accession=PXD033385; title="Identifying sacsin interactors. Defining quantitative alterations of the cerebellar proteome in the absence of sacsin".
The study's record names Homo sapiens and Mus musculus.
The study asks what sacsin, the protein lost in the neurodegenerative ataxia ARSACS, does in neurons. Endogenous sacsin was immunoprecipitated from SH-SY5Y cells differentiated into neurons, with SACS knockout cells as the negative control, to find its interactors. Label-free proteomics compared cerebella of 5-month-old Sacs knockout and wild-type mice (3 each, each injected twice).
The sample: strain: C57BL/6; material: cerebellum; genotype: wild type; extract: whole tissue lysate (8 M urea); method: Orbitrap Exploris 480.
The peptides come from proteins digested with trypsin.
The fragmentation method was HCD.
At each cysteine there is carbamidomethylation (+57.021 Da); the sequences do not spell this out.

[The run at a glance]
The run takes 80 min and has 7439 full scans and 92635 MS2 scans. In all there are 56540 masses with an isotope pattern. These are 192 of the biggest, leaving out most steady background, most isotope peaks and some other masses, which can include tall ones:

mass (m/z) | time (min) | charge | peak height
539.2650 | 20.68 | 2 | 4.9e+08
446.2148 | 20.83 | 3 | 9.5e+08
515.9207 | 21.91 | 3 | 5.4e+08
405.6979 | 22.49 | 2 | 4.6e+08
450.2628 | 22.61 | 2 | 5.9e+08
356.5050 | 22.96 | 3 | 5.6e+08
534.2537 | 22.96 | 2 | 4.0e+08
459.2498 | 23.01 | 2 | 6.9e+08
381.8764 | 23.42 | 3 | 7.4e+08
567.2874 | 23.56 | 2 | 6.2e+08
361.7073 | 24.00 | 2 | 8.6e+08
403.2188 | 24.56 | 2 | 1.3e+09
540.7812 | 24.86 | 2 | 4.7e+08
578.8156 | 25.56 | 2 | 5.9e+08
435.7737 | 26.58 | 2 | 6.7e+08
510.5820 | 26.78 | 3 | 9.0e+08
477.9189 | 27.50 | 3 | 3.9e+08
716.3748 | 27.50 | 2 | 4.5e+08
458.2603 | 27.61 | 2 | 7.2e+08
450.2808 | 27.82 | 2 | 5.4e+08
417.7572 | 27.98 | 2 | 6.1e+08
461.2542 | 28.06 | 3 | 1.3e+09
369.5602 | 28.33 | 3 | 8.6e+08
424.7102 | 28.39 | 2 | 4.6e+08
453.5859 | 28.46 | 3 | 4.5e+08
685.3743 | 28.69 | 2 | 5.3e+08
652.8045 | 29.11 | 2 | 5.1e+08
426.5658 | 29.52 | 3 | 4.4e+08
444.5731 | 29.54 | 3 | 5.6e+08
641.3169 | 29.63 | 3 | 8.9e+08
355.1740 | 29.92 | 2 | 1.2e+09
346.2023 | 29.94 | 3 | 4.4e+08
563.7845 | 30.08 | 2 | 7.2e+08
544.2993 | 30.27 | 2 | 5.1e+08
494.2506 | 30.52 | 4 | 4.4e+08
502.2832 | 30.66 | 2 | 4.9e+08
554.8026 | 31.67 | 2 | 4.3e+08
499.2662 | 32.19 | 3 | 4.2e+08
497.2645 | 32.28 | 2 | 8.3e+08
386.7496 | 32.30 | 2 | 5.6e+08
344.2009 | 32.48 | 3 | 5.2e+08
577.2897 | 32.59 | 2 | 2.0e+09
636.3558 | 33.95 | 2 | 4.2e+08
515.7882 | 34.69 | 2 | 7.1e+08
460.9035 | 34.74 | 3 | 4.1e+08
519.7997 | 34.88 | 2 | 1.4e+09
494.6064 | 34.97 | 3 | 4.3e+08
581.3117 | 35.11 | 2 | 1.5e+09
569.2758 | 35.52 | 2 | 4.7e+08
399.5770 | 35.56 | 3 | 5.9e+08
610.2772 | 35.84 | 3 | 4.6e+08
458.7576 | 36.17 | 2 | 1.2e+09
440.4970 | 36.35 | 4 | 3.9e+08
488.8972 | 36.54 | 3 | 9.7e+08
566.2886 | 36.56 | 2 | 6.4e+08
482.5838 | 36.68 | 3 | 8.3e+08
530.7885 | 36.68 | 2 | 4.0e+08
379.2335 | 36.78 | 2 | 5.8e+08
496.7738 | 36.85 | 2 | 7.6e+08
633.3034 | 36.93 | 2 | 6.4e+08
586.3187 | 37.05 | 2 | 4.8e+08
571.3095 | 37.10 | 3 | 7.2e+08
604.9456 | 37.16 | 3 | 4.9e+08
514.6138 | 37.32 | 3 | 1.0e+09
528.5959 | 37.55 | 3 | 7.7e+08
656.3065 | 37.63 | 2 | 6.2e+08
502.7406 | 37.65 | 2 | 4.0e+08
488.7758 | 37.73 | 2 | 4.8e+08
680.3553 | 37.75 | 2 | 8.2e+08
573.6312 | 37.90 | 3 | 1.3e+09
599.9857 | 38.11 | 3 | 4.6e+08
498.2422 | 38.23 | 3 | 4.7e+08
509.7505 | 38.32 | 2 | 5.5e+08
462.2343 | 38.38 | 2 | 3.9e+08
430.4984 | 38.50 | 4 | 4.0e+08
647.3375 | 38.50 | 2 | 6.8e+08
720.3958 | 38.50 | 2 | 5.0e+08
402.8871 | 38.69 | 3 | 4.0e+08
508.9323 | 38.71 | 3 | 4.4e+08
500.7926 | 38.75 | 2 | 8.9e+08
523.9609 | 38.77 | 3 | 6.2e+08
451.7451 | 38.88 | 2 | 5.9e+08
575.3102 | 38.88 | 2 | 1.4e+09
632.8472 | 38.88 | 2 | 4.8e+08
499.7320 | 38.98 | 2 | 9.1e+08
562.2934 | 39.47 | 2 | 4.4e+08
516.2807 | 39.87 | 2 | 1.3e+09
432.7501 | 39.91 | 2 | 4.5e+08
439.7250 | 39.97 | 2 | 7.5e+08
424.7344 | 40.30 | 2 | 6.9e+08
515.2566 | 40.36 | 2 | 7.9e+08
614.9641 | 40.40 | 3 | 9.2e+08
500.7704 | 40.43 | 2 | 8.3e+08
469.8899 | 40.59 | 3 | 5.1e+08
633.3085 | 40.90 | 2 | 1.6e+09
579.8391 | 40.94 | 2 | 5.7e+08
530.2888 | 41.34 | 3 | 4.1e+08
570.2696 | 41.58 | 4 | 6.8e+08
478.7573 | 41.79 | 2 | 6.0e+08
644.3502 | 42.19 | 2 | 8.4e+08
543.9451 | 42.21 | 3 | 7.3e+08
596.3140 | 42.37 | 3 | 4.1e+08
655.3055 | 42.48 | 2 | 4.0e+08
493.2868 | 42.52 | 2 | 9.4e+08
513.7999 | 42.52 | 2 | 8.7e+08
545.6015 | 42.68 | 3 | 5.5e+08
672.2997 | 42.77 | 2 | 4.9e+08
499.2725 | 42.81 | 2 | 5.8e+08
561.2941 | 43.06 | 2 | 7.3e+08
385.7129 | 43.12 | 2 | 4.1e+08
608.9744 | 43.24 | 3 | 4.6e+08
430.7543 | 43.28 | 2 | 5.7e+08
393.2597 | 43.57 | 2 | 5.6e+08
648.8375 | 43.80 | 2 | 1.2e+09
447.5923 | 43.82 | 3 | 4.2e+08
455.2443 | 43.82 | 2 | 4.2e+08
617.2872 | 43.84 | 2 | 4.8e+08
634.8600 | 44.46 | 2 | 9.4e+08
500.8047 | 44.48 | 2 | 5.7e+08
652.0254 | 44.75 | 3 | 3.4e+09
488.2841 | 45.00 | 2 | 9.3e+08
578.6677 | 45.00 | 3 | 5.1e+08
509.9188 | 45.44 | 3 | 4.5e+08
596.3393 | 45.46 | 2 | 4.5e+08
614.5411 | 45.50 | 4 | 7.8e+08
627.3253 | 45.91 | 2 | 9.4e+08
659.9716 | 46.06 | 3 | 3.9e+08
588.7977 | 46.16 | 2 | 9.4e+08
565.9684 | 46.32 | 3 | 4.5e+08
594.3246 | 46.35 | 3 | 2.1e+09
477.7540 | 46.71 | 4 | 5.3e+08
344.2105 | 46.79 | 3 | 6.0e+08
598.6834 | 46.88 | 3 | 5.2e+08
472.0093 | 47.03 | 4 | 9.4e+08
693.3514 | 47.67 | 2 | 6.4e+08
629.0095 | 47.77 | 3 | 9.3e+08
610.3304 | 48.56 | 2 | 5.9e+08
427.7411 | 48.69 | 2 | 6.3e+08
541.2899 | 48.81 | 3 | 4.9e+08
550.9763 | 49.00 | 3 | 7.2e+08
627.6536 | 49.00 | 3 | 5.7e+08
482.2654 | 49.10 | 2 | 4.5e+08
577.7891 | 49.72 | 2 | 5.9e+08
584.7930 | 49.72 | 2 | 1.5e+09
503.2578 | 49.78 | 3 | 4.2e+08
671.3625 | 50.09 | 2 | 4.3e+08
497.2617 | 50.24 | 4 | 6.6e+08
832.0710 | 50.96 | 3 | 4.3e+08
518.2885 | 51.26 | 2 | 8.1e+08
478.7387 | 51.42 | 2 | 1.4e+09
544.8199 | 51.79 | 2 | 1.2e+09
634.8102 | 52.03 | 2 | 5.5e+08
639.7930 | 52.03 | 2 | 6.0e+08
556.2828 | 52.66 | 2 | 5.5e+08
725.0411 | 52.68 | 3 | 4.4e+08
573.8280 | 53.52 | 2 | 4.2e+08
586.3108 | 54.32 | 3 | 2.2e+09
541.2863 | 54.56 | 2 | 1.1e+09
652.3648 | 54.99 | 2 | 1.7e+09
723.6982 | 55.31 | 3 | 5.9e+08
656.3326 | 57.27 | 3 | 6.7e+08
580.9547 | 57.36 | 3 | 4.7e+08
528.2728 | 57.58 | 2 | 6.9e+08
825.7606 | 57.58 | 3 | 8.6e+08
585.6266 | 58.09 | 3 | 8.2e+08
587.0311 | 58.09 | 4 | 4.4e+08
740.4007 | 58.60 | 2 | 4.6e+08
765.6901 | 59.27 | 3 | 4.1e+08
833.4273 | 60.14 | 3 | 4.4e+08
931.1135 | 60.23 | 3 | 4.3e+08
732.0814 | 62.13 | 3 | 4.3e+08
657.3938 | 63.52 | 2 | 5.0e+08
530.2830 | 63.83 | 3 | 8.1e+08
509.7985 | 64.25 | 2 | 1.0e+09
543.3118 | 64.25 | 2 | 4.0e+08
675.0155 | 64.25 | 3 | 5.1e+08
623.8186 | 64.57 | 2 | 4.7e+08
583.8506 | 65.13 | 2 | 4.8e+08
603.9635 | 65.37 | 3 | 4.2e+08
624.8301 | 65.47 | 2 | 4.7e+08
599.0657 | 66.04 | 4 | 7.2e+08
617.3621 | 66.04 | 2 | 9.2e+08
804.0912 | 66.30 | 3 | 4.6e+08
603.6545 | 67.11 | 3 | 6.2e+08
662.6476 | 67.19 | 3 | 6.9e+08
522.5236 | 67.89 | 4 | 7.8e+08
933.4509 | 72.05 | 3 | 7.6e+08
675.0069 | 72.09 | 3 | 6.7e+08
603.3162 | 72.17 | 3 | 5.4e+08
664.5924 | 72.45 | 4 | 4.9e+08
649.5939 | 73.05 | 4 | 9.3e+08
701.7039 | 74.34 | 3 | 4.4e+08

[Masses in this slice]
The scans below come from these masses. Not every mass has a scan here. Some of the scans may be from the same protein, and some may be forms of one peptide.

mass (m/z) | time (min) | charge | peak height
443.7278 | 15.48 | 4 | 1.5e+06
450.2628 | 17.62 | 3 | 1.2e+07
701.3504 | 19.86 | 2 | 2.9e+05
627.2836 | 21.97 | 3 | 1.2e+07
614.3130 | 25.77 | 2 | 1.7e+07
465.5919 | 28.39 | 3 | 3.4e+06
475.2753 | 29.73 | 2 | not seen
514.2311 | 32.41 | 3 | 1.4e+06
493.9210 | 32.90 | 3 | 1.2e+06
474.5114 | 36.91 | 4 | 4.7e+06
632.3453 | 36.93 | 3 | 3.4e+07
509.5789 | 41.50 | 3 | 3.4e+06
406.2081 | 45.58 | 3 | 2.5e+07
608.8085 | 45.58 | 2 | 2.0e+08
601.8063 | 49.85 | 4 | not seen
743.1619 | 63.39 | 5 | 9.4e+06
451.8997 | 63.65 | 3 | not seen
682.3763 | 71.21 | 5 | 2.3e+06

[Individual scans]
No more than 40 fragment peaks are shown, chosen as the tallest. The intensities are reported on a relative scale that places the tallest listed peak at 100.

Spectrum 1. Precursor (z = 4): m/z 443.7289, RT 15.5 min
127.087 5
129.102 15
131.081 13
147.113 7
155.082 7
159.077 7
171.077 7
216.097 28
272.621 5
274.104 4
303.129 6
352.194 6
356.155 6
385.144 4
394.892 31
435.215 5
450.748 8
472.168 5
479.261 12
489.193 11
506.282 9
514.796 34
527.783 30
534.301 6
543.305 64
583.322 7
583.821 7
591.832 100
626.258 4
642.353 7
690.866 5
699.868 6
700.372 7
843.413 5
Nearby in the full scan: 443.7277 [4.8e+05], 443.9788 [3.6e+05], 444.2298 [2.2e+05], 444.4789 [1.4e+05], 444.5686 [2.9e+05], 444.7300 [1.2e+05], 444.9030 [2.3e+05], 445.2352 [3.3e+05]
Possible identities:
- SQSADTPGPTERERLK 0.99
Peak labels:
127.087 5 PG-CO internal
129.102 15 y_1-H2O
131.081 13 SA-CO internal
147.113 7 y_1
155.082 7 PG internal
159.077 7 SA internal
171.077 7 ?
216.097 28 b_2
272.621 5 ?
274.104 4 SAD internal
303.129 6 b_3
352.194 6 ?
356.155 6 b_4-H2O
385.144 4 ?
394.892 31 y_10+++
435.215 5 ?
450.748 8 ?
472.168 5 b_5-NH3
479.261 12 ?
489.193 11 b_5
506.282 9 y_8-NH3++
514.796 34 y_8++
527.783 30 ?
534.301 6 y_9-H2O++
543.305 64 y_9++
583.322 7 y_10-NH3++
583.821 7 y_10-NH3++ iso1
591.832 100 y_10++
626.258 4 ?
642.353 7 y_11++
690.866 5 y_12-H2O++
699.868 6 y_12++
700.372 7 y_12++ iso1
843.413 5 ?

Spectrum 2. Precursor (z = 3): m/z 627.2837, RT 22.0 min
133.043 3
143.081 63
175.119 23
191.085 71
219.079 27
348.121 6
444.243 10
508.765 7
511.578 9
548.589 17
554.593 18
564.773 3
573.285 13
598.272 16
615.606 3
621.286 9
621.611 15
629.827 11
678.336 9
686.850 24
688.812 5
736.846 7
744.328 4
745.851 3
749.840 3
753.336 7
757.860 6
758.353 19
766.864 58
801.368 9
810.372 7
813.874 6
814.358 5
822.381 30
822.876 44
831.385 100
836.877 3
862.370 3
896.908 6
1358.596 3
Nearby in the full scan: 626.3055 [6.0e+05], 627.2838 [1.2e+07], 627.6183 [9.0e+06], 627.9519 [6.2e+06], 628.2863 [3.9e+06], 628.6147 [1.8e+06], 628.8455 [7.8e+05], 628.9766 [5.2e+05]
Possible identities:
- SMECNLEEARAERER 0.99
Peak labels:
133.043 3 immonium C(cam)
143.081 63 ?
175.119 23 y_1
191.085 71 a_2
219.079 27 b_2
348.121 6 b_3
444.243 10 y_7++
508.765 7 y_8++
511.578 9 y_12+++
548.589 17 ?
554.593 18 y_13+++
564.773 3 y_9-NH3++
573.285 13 y_9++
598.272 16 y_14+++
615.606 3 ?
621.286 9 precursor-H2O+++
621.611 15 precursor-NH3+++
629.827 11 y_10++
678.336 9 y_11-NH3++
686.850 24 y_11++
688.812 5 ?
736.846 7 ?
744.328 4 ?
745.851 3 ?
749.840 3 ?
753.336 7 ?
757.860 6 y_12-H2O++
758.353 19 y_12-NH3++
766.864 58 y_12++
801.368 9 ?
810.372 7 ?
813.874 6 ?
814.358 5 ?
822.381 30 y_13-H2O++
822.876 44 y_13-NH3++
831.385 100 y_13++
836.877 3 ?
862.370 3 ?
896.908 6 y_14++
1358.596 3 ?

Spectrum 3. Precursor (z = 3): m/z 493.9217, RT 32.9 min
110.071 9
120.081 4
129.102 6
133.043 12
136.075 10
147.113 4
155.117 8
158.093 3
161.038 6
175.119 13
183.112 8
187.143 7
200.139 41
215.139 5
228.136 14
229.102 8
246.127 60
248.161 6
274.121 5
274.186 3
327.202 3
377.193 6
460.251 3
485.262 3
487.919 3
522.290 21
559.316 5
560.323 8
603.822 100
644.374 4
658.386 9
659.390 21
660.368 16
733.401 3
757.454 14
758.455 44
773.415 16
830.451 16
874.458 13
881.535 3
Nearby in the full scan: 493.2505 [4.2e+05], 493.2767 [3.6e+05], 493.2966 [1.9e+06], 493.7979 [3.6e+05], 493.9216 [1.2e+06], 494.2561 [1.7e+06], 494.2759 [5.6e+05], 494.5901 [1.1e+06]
Possible identities:
- CIYGRPGGPVFTR 0.99
Peak labels:
110.071 9 ?
120.081 4 immonium F
129.102 6 ?
133.043 12 a_1
136.075 10 immonium Y
147.113 4 ?
155.117 8 ?
158.093 3 y_1-NH3
161.038 6 ?
175.119 13 y_1
183.112 8 ?
187.143 7 ?
200.139 41 ?
215.139 5 ?
228.136 14 ?
229.102 8 ?
246.127 60 a_2
248.161 6 ?
274.121 5 b_2
274.186 3 ?
327.202 3 ?
377.193 6 YGR internal
460.251 3 ?
485.262 3 y_9-NH3++
487.919 3 precursor-H2O+++
522.290 21 y_10++
559.316 5 ?
560.323 8 ?
603.822 100 y_11++
644.374 4 ?
658.386 9 ?
659.390 21 ?
660.368 16 y_12++
733.401 3 y_7
757.454 14 ?
758.455 44 ?
773.415 16 ?
830.451 16 y_8
874.458 13 ?
881.535 3 ?
Likely also present: NIVVVEGVR, charge 2, m/z 492.80; its peaks: b_2 228.14, y_2 274.19, b_3 327.20, y_4 460.25, y_5 559.32, y_6 658.39, y_7 757.45

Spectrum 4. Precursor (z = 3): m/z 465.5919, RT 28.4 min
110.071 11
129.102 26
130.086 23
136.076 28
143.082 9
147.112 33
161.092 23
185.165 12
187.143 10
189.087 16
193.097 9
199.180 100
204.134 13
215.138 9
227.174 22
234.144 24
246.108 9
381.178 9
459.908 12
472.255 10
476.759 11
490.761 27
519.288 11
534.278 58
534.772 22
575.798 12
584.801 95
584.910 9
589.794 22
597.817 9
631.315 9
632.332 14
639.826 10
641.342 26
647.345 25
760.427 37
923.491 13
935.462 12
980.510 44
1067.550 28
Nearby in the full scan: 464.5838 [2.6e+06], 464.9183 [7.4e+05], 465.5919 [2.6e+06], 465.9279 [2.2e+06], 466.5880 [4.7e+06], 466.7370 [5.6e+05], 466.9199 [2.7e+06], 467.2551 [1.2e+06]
Possible identities:
- LLTSGYLQRESK 0.99
Peak labels:
110.071 11 ?
129.102 26 y_1-H2O
130.086 23 y_1-NH3
136.076 28 immonium Y
143.082 9 ?
147.112 33 y_1
161.092 23 TS-CO internal
185.165 12 ?
187.143 10 LT-CO internal
189.087 16 TS internal
193.097 9 ?
199.180 100 a_2
204.134 13 ?
215.138 9 LT internal
227.174 22 b_2
234.144 24 y_2
246.108 9 TSG internal
381.178 9 ?
459.908 12 ?
472.255 10 ?
476.759 11 ?
490.761 27 y_8++
519.288 11 y_4
534.278 58 y_9++
534.772 22 ?
575.798 12 y_10-H2O++
584.801 95 y_10++
584.910 9 ?
589.794 22 ?
597.817 9 ?
631.315 9 ?
632.332 14 y_11-H2O++
639.826 10 ?
641.342 26 y_11++
647.345 25 y_5
760.427 37 y_6
923.491 13 y_7
935.462 12 ?
980.510 44 y_8
1067.550 28 y_9

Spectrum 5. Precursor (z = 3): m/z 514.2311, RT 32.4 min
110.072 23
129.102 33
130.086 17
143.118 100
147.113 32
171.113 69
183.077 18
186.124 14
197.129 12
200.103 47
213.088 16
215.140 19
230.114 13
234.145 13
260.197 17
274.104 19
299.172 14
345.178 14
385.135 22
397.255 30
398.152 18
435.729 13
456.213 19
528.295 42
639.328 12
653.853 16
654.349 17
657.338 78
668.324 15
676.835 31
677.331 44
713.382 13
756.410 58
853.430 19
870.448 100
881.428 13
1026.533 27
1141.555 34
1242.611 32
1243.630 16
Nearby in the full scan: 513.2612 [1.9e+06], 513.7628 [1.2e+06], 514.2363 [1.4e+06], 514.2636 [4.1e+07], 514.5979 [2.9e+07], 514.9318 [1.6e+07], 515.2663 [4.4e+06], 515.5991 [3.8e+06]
Possible identities: no confident match

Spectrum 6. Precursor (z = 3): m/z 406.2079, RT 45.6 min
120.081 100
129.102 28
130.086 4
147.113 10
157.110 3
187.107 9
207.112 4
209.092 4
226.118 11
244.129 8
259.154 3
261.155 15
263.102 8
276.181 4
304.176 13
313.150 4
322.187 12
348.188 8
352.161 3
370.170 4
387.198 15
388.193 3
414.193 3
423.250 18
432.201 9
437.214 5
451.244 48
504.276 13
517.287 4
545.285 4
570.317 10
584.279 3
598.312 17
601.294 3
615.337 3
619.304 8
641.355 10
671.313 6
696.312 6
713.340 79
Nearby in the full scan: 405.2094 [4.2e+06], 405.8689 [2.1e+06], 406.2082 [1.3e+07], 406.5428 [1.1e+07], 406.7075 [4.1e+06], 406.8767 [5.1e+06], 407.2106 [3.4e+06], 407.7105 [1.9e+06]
Possible identities:
- RFFFDVGSNK 0.99
Peak labels:
120.081 100 immonium F
129.102 28 y_1-H2O
130.086 4 y_1-NH3
147.113 10 y_1
157.110 3 ?
187.107 9 ?
207.112 4 ?
209.092 4 ?
226.118 11 ?
244.129 8 y_2-NH3
259.154 3 ?
261.155 15 y_2
263.102 8 FD internal
276.181 4 a_2
304.176 13 b_2
313.150 4 ?
322.187 12 ?
348.188 8 y_3
352.161 3 ?
370.170 4 ?
387.198 15 y_4-H2O
388.193 3 ?
414.193 3 ?
423.250 18 a_3
432.201 9 ?
437.214 5 ?
451.244 48 b_3
504.276 13 y_5
517.287 4 ?
545.285 4 ?
570.317 10 a_4
584.279 3 ?
598.312 17 b_4
601.294 3 y_6-H2O
615.337 3 ?
619.304 8 y_6
641.355 10 ?
671.313 6 ?
696.312 6 b_5-NH3
713.340 79 b_5

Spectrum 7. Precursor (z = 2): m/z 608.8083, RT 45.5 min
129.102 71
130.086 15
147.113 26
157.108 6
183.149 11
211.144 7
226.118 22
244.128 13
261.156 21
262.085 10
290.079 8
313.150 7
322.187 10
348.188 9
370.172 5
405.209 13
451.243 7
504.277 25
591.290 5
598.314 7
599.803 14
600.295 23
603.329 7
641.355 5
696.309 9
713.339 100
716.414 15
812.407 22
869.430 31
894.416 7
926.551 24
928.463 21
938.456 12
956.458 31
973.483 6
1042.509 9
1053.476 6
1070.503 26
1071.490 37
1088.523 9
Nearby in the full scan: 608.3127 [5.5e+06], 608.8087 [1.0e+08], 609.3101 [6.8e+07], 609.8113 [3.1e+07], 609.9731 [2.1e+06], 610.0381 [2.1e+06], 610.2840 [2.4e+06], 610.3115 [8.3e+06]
The same neutral mass as scan 6, in a different charge state and at about the same time. Recurring here: that scan's b_3, b_4, b_5, y_1, y_2, y_3 and y_5.
Possible identities:
- RFFFDVGSNK 0.99
Peak labels:
129.102 71 y_1-H2O
130.086 15 y_1-NH3
147.113 26 y_1
157.108 6 ?
183.149 11 ?
211.144 7 ?
226.118 22 ?
244.128 13 y_2-NH3
261.156 21 y_2
262.085 10 ?
290.079 8 ?
313.150 7 ?
322.187 10 ?
348.188 9 y_3
370.172 5 ?
405.209 13 y_4
451.243 7 b_3
504.277 25 y_5
591.290 5 ?
598.314 7 b_4
599.803 14 precursor-H2O++
600.295 23 precursor-NH3++
603.329 7 ?
641.355 5 ?
696.309 9 b_5-NH3
713.339 100 b_5
716.414 15 ?
812.407 22 b_6
869.430 31 b_7
894.416 7 ?
926.551 24 ?
928.463 21 a_8
938.456 12 b_8-H2O
956.458 31 b_8
973.483 6 ?
1042.509 9 a_9
1053.476 6 b_9-NH3
1070.503 26 b_9
1071.490 37 ?
1088.523 9 ?

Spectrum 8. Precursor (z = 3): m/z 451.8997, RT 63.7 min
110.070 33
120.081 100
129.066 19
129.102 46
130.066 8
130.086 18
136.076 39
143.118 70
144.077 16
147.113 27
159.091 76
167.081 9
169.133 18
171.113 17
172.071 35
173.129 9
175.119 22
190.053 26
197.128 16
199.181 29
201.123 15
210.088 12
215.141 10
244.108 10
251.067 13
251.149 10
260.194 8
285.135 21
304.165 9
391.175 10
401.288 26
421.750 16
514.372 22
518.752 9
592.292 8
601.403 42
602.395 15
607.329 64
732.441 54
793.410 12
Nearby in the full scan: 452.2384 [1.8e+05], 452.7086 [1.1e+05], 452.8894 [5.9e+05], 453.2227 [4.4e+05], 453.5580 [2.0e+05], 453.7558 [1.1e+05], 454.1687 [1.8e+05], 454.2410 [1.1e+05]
Possible identities:
- GLFGWWPHTPR 0.99
Peak labels:
110.070 33 immonium H
120.081 100 immonium F
129.066 19 ?
129.102 46 ?
130.066 8 ?
130.086 18 ?
136.076 39 ?
143.118 70 a_2
144.077 16 ?
147.113 27 ?
159.091 76 immonium W
167.081 9 ?
169.133 18 ?
171.113 17 b_2
172.071 35 ?
173.129 9 ?
175.119 22 y_1
190.053 26 ?
197.128 16 ?
199.181 29 ?
201.123 15 ?
210.088 12 ?
215.141 10 ?
244.108 10 GW internal
251.067 13 ?
251.149 10 ?
260.194 8 ?
285.135 21 ?
304.165 9 y_5++
391.175 10 FGW internal
401.288 26 ?
421.750 16 ?
514.372 22 ?
518.752 9 y_8++
592.292 8 y_9++
601.403 42 ?
602.395 15 ?
607.329 64 y_5
732.441 54 ?
793.410 12 y_6

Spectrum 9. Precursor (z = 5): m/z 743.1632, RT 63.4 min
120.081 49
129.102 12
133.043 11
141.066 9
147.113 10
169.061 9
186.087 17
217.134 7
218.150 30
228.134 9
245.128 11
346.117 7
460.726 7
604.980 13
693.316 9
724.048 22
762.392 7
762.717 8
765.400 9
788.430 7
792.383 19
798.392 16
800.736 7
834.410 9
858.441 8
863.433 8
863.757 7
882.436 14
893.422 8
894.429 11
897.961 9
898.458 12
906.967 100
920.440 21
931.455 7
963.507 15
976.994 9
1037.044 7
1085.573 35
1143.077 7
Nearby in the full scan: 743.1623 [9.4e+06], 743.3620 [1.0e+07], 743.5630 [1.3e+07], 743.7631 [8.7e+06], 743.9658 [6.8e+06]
Possible identities:
- ANCPHIVQFGSTDDPFLPWKEQQEVADRLDAK 0.99
Peak labels:
120.081 49 immonium F
129.102 12 y_1-H2O
133.043 11 immonium C(cam)
141.066 9 ?
147.113 10 y_1
169.061 9 b_2-NH3
186.087 17 b_2
217.134 7 PF-CO internal
218.150 30 y_2
228.134 9 VQ internal
245.128 11 PF internal
346.117 7 b_3
460.726 7 b_8++
604.980 13 y_15+++
693.316 9 b_6
724.048 22 y_18+++
762.392 7 y_19+++
762.717 8 ?
765.400 9 y_13++
788.430 7 y_7
792.383 19 b_7
798.392 16 ?
800.736 7 y_20+++
834.410 9 y_21+++
858.441 8 y_14++
863.433 8 y_22+++
863.757 7 ?
882.436 14 y_23+++
893.422 8 ?
894.429 11 ?
897.961 9 y_15-H2O++
898.458 12 y_15-NH3++
906.967 100 y_15++
920.440 21 b_8
931.455 7 y_24+++
963.507 15 y_16++
976.994 9 ?
1037.044 7 y_17++
1085.573 35 y_18++
1143.077 7 y_19++

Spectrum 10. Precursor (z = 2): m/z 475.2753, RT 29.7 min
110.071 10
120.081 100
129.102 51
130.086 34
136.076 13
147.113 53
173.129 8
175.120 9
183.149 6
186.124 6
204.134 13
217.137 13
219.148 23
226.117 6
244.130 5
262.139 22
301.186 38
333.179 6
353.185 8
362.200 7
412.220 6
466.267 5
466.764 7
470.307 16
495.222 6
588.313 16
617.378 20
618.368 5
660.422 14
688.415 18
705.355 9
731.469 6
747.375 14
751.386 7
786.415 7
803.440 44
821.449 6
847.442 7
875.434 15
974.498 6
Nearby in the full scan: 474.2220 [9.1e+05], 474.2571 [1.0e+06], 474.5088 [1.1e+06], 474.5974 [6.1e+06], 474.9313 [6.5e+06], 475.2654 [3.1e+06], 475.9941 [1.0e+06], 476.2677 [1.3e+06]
Possible identities:
- RLSIFADK 0.99
Peak labels:
110.071 10 ?
120.081 100 immonium F
129.102 51 y_1-H2O
130.086 34 y_1-NH3
136.076 13 ?
147.113 53 y_1
173.129 8 ?
175.120 9 ?
183.149 6 ?
186.124 6 ?
204.134 13 ?
217.137 13 ?
219.148 23 ?
226.117 6 ?
244.130 5 y_2-H2O
262.139 22 y_2
301.186 38 ?
333.179 6 y_3
353.185 8 ?
362.200 7 ?
412.220 6 ?
466.267 5 precursor-H2O++
466.764 7 precursor-NH3++
470.307 16 b_4
495.222 6 ?
588.313 16 ?
617.378 20 b_5
618.368 5 ?
660.422 14 a_6
688.415 18 b_6
705.355 9 ?
731.469 6 ?
747.375 14 ?
751.386 7 ?
786.415 7 b_7-NH3
803.440 44 b_7
821.449 6 ?
847.442 7 ?
875.434 15 ?
974.498 6 ?

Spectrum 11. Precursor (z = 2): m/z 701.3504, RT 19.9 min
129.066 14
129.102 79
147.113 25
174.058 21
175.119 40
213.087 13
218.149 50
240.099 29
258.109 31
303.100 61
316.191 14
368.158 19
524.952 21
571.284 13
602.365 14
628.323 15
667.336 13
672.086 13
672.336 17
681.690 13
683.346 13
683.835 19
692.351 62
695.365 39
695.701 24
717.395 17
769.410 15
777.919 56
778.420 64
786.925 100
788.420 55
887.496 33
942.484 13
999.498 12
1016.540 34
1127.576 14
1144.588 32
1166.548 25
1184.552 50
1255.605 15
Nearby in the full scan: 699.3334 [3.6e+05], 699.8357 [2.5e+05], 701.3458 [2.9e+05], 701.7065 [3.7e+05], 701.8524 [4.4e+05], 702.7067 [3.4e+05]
Against scan 9, the neutral mass is about 2310.09 Da lighter. Recurring here: scan 9's y_1, y_2 and y_7.
Possible identities:
- EQQEVADRLDAK 0.99
Peak labels:
129.066 14 ?
129.102 79 y_1-H2O
147.113 25 y_1
174.058 21 ?
175.119 40 ?
213.087 13 ?
218.149 50 y_2
240.099 29 b_2-H2O
258.109 31 b_2
303.100 61 ?
316.191 14 ?
368.158 19 b_3-H2O
524.952 21 ?
571.284 13 ?
602.365 14 y_5
628.323 15 y_11-NH3++
667.336 13 ?
672.086 13 ?
672.336 17 ?
681.690 13 ?
683.346 13 ?
683.835 19 ?
692.351 62 precursor-H2O++
695.365 39 ?
695.701 24 ?
717.395 17 y_6
769.410 15 ?
777.919 56 ?
778.420 64 ?
786.925 100 ?
788.420 55 y_7
887.496 33 y_8
942.484 13 ?
999.498 12 y_9-NH3
1016.540 34 y_9
1127.576 14 y_10-NH3
1144.588 32 y_10
1166.548 25 b_10-H2O
1184.552 50 b_10
1255.605 15 b_11

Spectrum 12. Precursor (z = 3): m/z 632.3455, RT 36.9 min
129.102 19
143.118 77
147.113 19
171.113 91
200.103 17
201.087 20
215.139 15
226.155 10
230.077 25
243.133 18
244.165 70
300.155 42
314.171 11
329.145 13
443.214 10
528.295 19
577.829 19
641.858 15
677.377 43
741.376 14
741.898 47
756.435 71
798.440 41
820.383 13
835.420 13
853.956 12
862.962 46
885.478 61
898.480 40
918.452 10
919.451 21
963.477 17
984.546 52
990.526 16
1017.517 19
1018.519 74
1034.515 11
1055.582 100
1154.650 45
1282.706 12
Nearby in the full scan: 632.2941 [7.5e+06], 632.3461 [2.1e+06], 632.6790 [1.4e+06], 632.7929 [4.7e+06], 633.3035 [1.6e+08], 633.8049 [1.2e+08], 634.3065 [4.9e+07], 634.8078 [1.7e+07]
Possible identities:
- VAELEAQVAVEPVRAGEK 0.99
Peak labels:
129.102 19 y_1-H2O
143.118 77 a_2
147.113 19 y_1
171.113 91 b_2
200.103 17 AQ internal
201.087 20 AE internal
215.139 15 EL-CO internal
226.155 10 ?
230.077 25 ?
243.133 18 EL internal
244.165 70 ?
300.155 42 b_3
314.171 11 AEL internal
329.145 13 EAQ internal
443.214 10 AELE internal
528.295 19 y_10++
577.829 19 y_11++
641.858 15 y_12++
677.377 43 y_13++
741.376 14 b_7
741.898 47 y_14++
756.435 71 y_7
798.440 41 y_15++
820.383 13 ?
835.420 13 ?
853.956 12 y_16-H2O++
862.962 46 y_16++
885.478 61 y_8
898.480 40 y_17++
918.452 10 ?
919.451 21 ?
963.477 17 ?
984.546 52 y_9
990.526 16 ?
1017.517 19 ?
1018.519 74 ?
1034.515 11 ?
1055.582 100 y_10
1154.650 45 y_11
1282.706 12 y_12

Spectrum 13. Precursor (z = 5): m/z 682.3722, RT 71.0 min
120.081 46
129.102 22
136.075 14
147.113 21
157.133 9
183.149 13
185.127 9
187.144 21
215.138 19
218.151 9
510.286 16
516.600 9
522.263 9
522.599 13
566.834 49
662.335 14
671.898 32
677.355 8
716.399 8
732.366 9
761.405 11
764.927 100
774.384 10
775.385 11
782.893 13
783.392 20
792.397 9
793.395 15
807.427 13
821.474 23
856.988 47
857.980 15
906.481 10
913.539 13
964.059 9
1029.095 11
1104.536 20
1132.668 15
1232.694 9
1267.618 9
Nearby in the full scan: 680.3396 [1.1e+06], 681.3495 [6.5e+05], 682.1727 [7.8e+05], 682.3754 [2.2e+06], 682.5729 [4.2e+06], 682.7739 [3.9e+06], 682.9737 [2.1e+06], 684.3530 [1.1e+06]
Possible identities:
- QTVNRGPGLGSTQGQTIALPAQGLIEFRDALAK 0.90
Peak labels:
120.081 46 immonium F
129.102 22 y_1-H2O
136.075 14 ?
147.113 21 y_1
157.133 9 IA-CO internal
183.149 13 ?
185.127 9 IA internal
187.144 21 TI-CO internal
215.138 19 TI internal
218.151 9 y_2
510.286 16 y_14+++
516.600 9 ?
522.263 9 ?
522.599 13 ?
566.834 49 ?
662.335 14 ?
671.898 32 ?
677.355 8 b_14++
716.399 8 y_13++
732.366 9 b_15-H2O++
761.405 11 ?
764.927 100 y_14++
774.384 10 ?
775.385 11 ?
782.893 13 b_16-H2O++
783.392 20 b_16-NH3++
792.397 9 b_8-H2O
793.395 15 b_8-NH3
807.427 13 ?
821.474 23 y_15++
856.988 47 y_16++
857.980 15 ?
906.481 10 b_9-NH3
913.539 13 y_17++
964.059 9 y_18++
1029.095 11 ?
1104.536 20 ?
1132.668 15 ?
1232.694 9 y_11
1267.618 9 ?

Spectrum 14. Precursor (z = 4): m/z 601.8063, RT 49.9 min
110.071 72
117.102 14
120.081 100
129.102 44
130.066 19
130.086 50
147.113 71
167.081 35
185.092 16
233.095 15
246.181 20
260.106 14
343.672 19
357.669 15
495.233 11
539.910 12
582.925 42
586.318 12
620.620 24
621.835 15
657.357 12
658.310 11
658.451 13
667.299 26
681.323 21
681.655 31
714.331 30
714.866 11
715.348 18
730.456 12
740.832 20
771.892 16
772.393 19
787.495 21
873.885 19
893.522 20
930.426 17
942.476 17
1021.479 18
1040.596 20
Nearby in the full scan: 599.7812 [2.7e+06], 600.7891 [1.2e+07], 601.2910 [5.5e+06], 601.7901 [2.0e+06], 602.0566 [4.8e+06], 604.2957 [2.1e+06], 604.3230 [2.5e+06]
Possible identities:
- FTDRGHFQNTEFHELISVVK 0.99
Peak labels:
110.071 72 immonium H
117.102 14 ?
120.081 100 immonium F
129.102 44 y_1-H2O
130.066 19 ?
130.086 50 y_1-NH3
147.113 71 y_1
167.081 35 ?
185.092 16 ?
233.095 15 ?
246.181 20 y_2
260.106 14 ?
343.672 19 ?
357.669 15 b_6++
495.233 11 b_8++
539.910 12 b_13+++
582.925 42 b_14+++
586.318 12 ?
620.620 24 b_15+++
621.835 15 ?
657.357 12 ?
658.310 11 b_16+++
658.451 13 y_6
667.299 26 b_11++
681.323 21 ?
681.655 31 ?
714.331 30 b_6
714.866 11 ?
715.348 18 ?
730.456 12 ?
740.832 20 b_12++
771.892 16 ?
772.393 19 ?
787.495 21 y_7
873.885 19 b_14++
893.522 20 ?
930.426 17 b_15++
942.476 17 ?
1021.479 18 b_17-H2O++
1040.596 20 ?

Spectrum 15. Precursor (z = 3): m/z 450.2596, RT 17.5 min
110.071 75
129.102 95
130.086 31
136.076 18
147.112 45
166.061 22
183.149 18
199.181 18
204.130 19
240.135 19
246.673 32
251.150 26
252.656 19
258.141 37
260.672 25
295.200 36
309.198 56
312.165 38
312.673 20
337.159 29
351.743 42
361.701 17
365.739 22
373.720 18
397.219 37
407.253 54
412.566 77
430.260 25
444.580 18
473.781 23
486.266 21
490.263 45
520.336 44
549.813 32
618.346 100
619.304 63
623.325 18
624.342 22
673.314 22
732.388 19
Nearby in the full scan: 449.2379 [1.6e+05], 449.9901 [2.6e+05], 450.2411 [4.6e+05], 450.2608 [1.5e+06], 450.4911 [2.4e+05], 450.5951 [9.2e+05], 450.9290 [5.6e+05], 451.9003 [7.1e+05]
Possible identities:
- LHRIPIESQQK 0.99
Peak labels:
110.071 75 immonium H
129.102 95 y_1-H2O
130.086 31 y_1-NH3
136.076 18 ?
147.112 45 y_1
166.061 22 ?
183.149 18 ?
199.181 18 ?
204.130 19 b_3++
240.135 19 ?
246.673 32 ?
251.150 26 b_2
252.656 19 ?
258.141 37 y_2-NH3
260.672 25 b_4++
295.200 36 ?
309.198 56 b_5++
312.165 38 ?
312.673 20 ?
337.159 29 ?
351.743 42 ?
361.701 17 ?
365.739 22 b_6++
373.720 18 ?
397.219 37 ?
407.253 54 b_3
412.566 77 y_10+++
430.260 25 b_7++
444.580 18 precursor-NH3+++
473.781 23 b_8++
486.266 21 ?
490.263 45 y_4
520.336 44 b_4
549.813 32 y_9++
618.346 100 y_10++
619.304 63 y_5
623.325 18 ?
624.342 22 ?
673.314 22 ?
732.388 19 y_6

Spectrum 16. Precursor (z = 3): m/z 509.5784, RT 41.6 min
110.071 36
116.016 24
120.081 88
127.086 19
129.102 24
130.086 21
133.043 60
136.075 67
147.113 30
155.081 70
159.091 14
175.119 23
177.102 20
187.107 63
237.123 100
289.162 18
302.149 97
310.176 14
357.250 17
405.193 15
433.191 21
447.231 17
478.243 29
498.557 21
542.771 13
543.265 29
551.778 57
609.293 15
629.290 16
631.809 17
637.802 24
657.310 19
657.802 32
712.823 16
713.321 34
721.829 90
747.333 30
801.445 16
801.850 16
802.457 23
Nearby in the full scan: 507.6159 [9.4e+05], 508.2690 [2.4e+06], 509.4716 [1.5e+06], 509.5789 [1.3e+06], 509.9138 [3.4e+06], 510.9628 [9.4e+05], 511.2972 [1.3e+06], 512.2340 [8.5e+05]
Possible identities:
- TYNSDWHLVTYK 0.90
Peak labels:
110.071 36 immonium H
116.016 24 ?
120.081 88 ?
127.086 19 ?
129.102 24 y_1-H2O
130.086 21 y_1-NH3
133.043 60 ?
136.075 67 immonium Y
147.113 30 y_1
155.081 70 ?
159.091 14 immonium W
175.119 23 ?
177.102 20 ?
187.107 63 ?
237.123 100 a_2
289.162 18 ?
302.149 97 ?
310.176 14 y_2
357.250 17 ?
405.193 15 ?
433.191 21 ?
447.231 17 ?
478.243 29 ?
498.557 21 ?
542.771 13 ?
543.265 29 ?
551.778 57 ?
609.293 15 b_10++
629.290 16 ?
631.809 17 y_10++
637.802 24 ?
657.310 19 ?
657.802 32 ?
712.823 16 ?
713.321 34 ?
721.829 90 ?
747.333 30 ?
801.445 16 ?
801.850 16 ?
802.457 23 ?

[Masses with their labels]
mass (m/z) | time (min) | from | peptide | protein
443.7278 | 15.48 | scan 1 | SQSADTPGPTERERLK | Homer3
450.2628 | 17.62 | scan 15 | LHRIPIESQQK | Amer2
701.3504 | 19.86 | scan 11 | EQQEVADRLDAK | Rbbp9
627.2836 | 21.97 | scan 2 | SMECNLEEARAERER | Homer3
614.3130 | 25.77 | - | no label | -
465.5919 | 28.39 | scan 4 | LLTSGYLQRESK | Otub1
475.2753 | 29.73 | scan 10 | RLSIFADK | Mrps31
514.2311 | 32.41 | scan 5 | no label | -
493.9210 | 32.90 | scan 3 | CIYGRPGGPVFTR | Dock9
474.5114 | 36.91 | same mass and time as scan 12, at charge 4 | VAELEAQVAVEPVRAGEK | Homer3
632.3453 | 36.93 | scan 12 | VAELEAQVAVEPVRAGEK | Homer3
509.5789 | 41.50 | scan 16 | TYNSDWHLVTYK | Dock9
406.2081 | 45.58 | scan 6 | RFFFDVGSNK | Pura
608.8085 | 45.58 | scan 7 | RFFFDVGSNK | Pura
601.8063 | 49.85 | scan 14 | FTDRGHFQNTEFHELISVVK | Rbbp9
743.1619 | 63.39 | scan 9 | ANCPHIVQFGSTDDPFLPWKEQQEVADRLDAK | Rbbp9
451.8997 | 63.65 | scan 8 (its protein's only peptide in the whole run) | GLFGWWPHTPR | Arhgef33 (rests on one peptide)
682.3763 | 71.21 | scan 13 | QTVNRGPGLGSTQGQTIALPAQGLIEFRDALAK | Pura

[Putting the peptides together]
- Scans 1, 2 and 12: 3 peptides of Homer protein homolog 3 (Homer3, Q99JP6). These scans cover residues 157-172, 231-248 and 308-322 of its 356 residues.
- Scans 3 and 16: 2 peptides of Dedicator of cytokinesis protein 9 (Dock9, Q8BIK4). These scans cover residues 127-138 and 692-704 of its 2055 residues.
- Scans 6, 7 and 13: 2 peptides of Transcriptional activator protein Pur-alpha (Pura, P42669). These scans cover residues 171-203 and 229-238 of its 321 residues.
- Scans 9, 11 and 14: 3 peptides of Serine hydrolase RBBP9 (Rbbp9, O88851). These scans cover residues 125-156 and 160-179 of its 186 residues.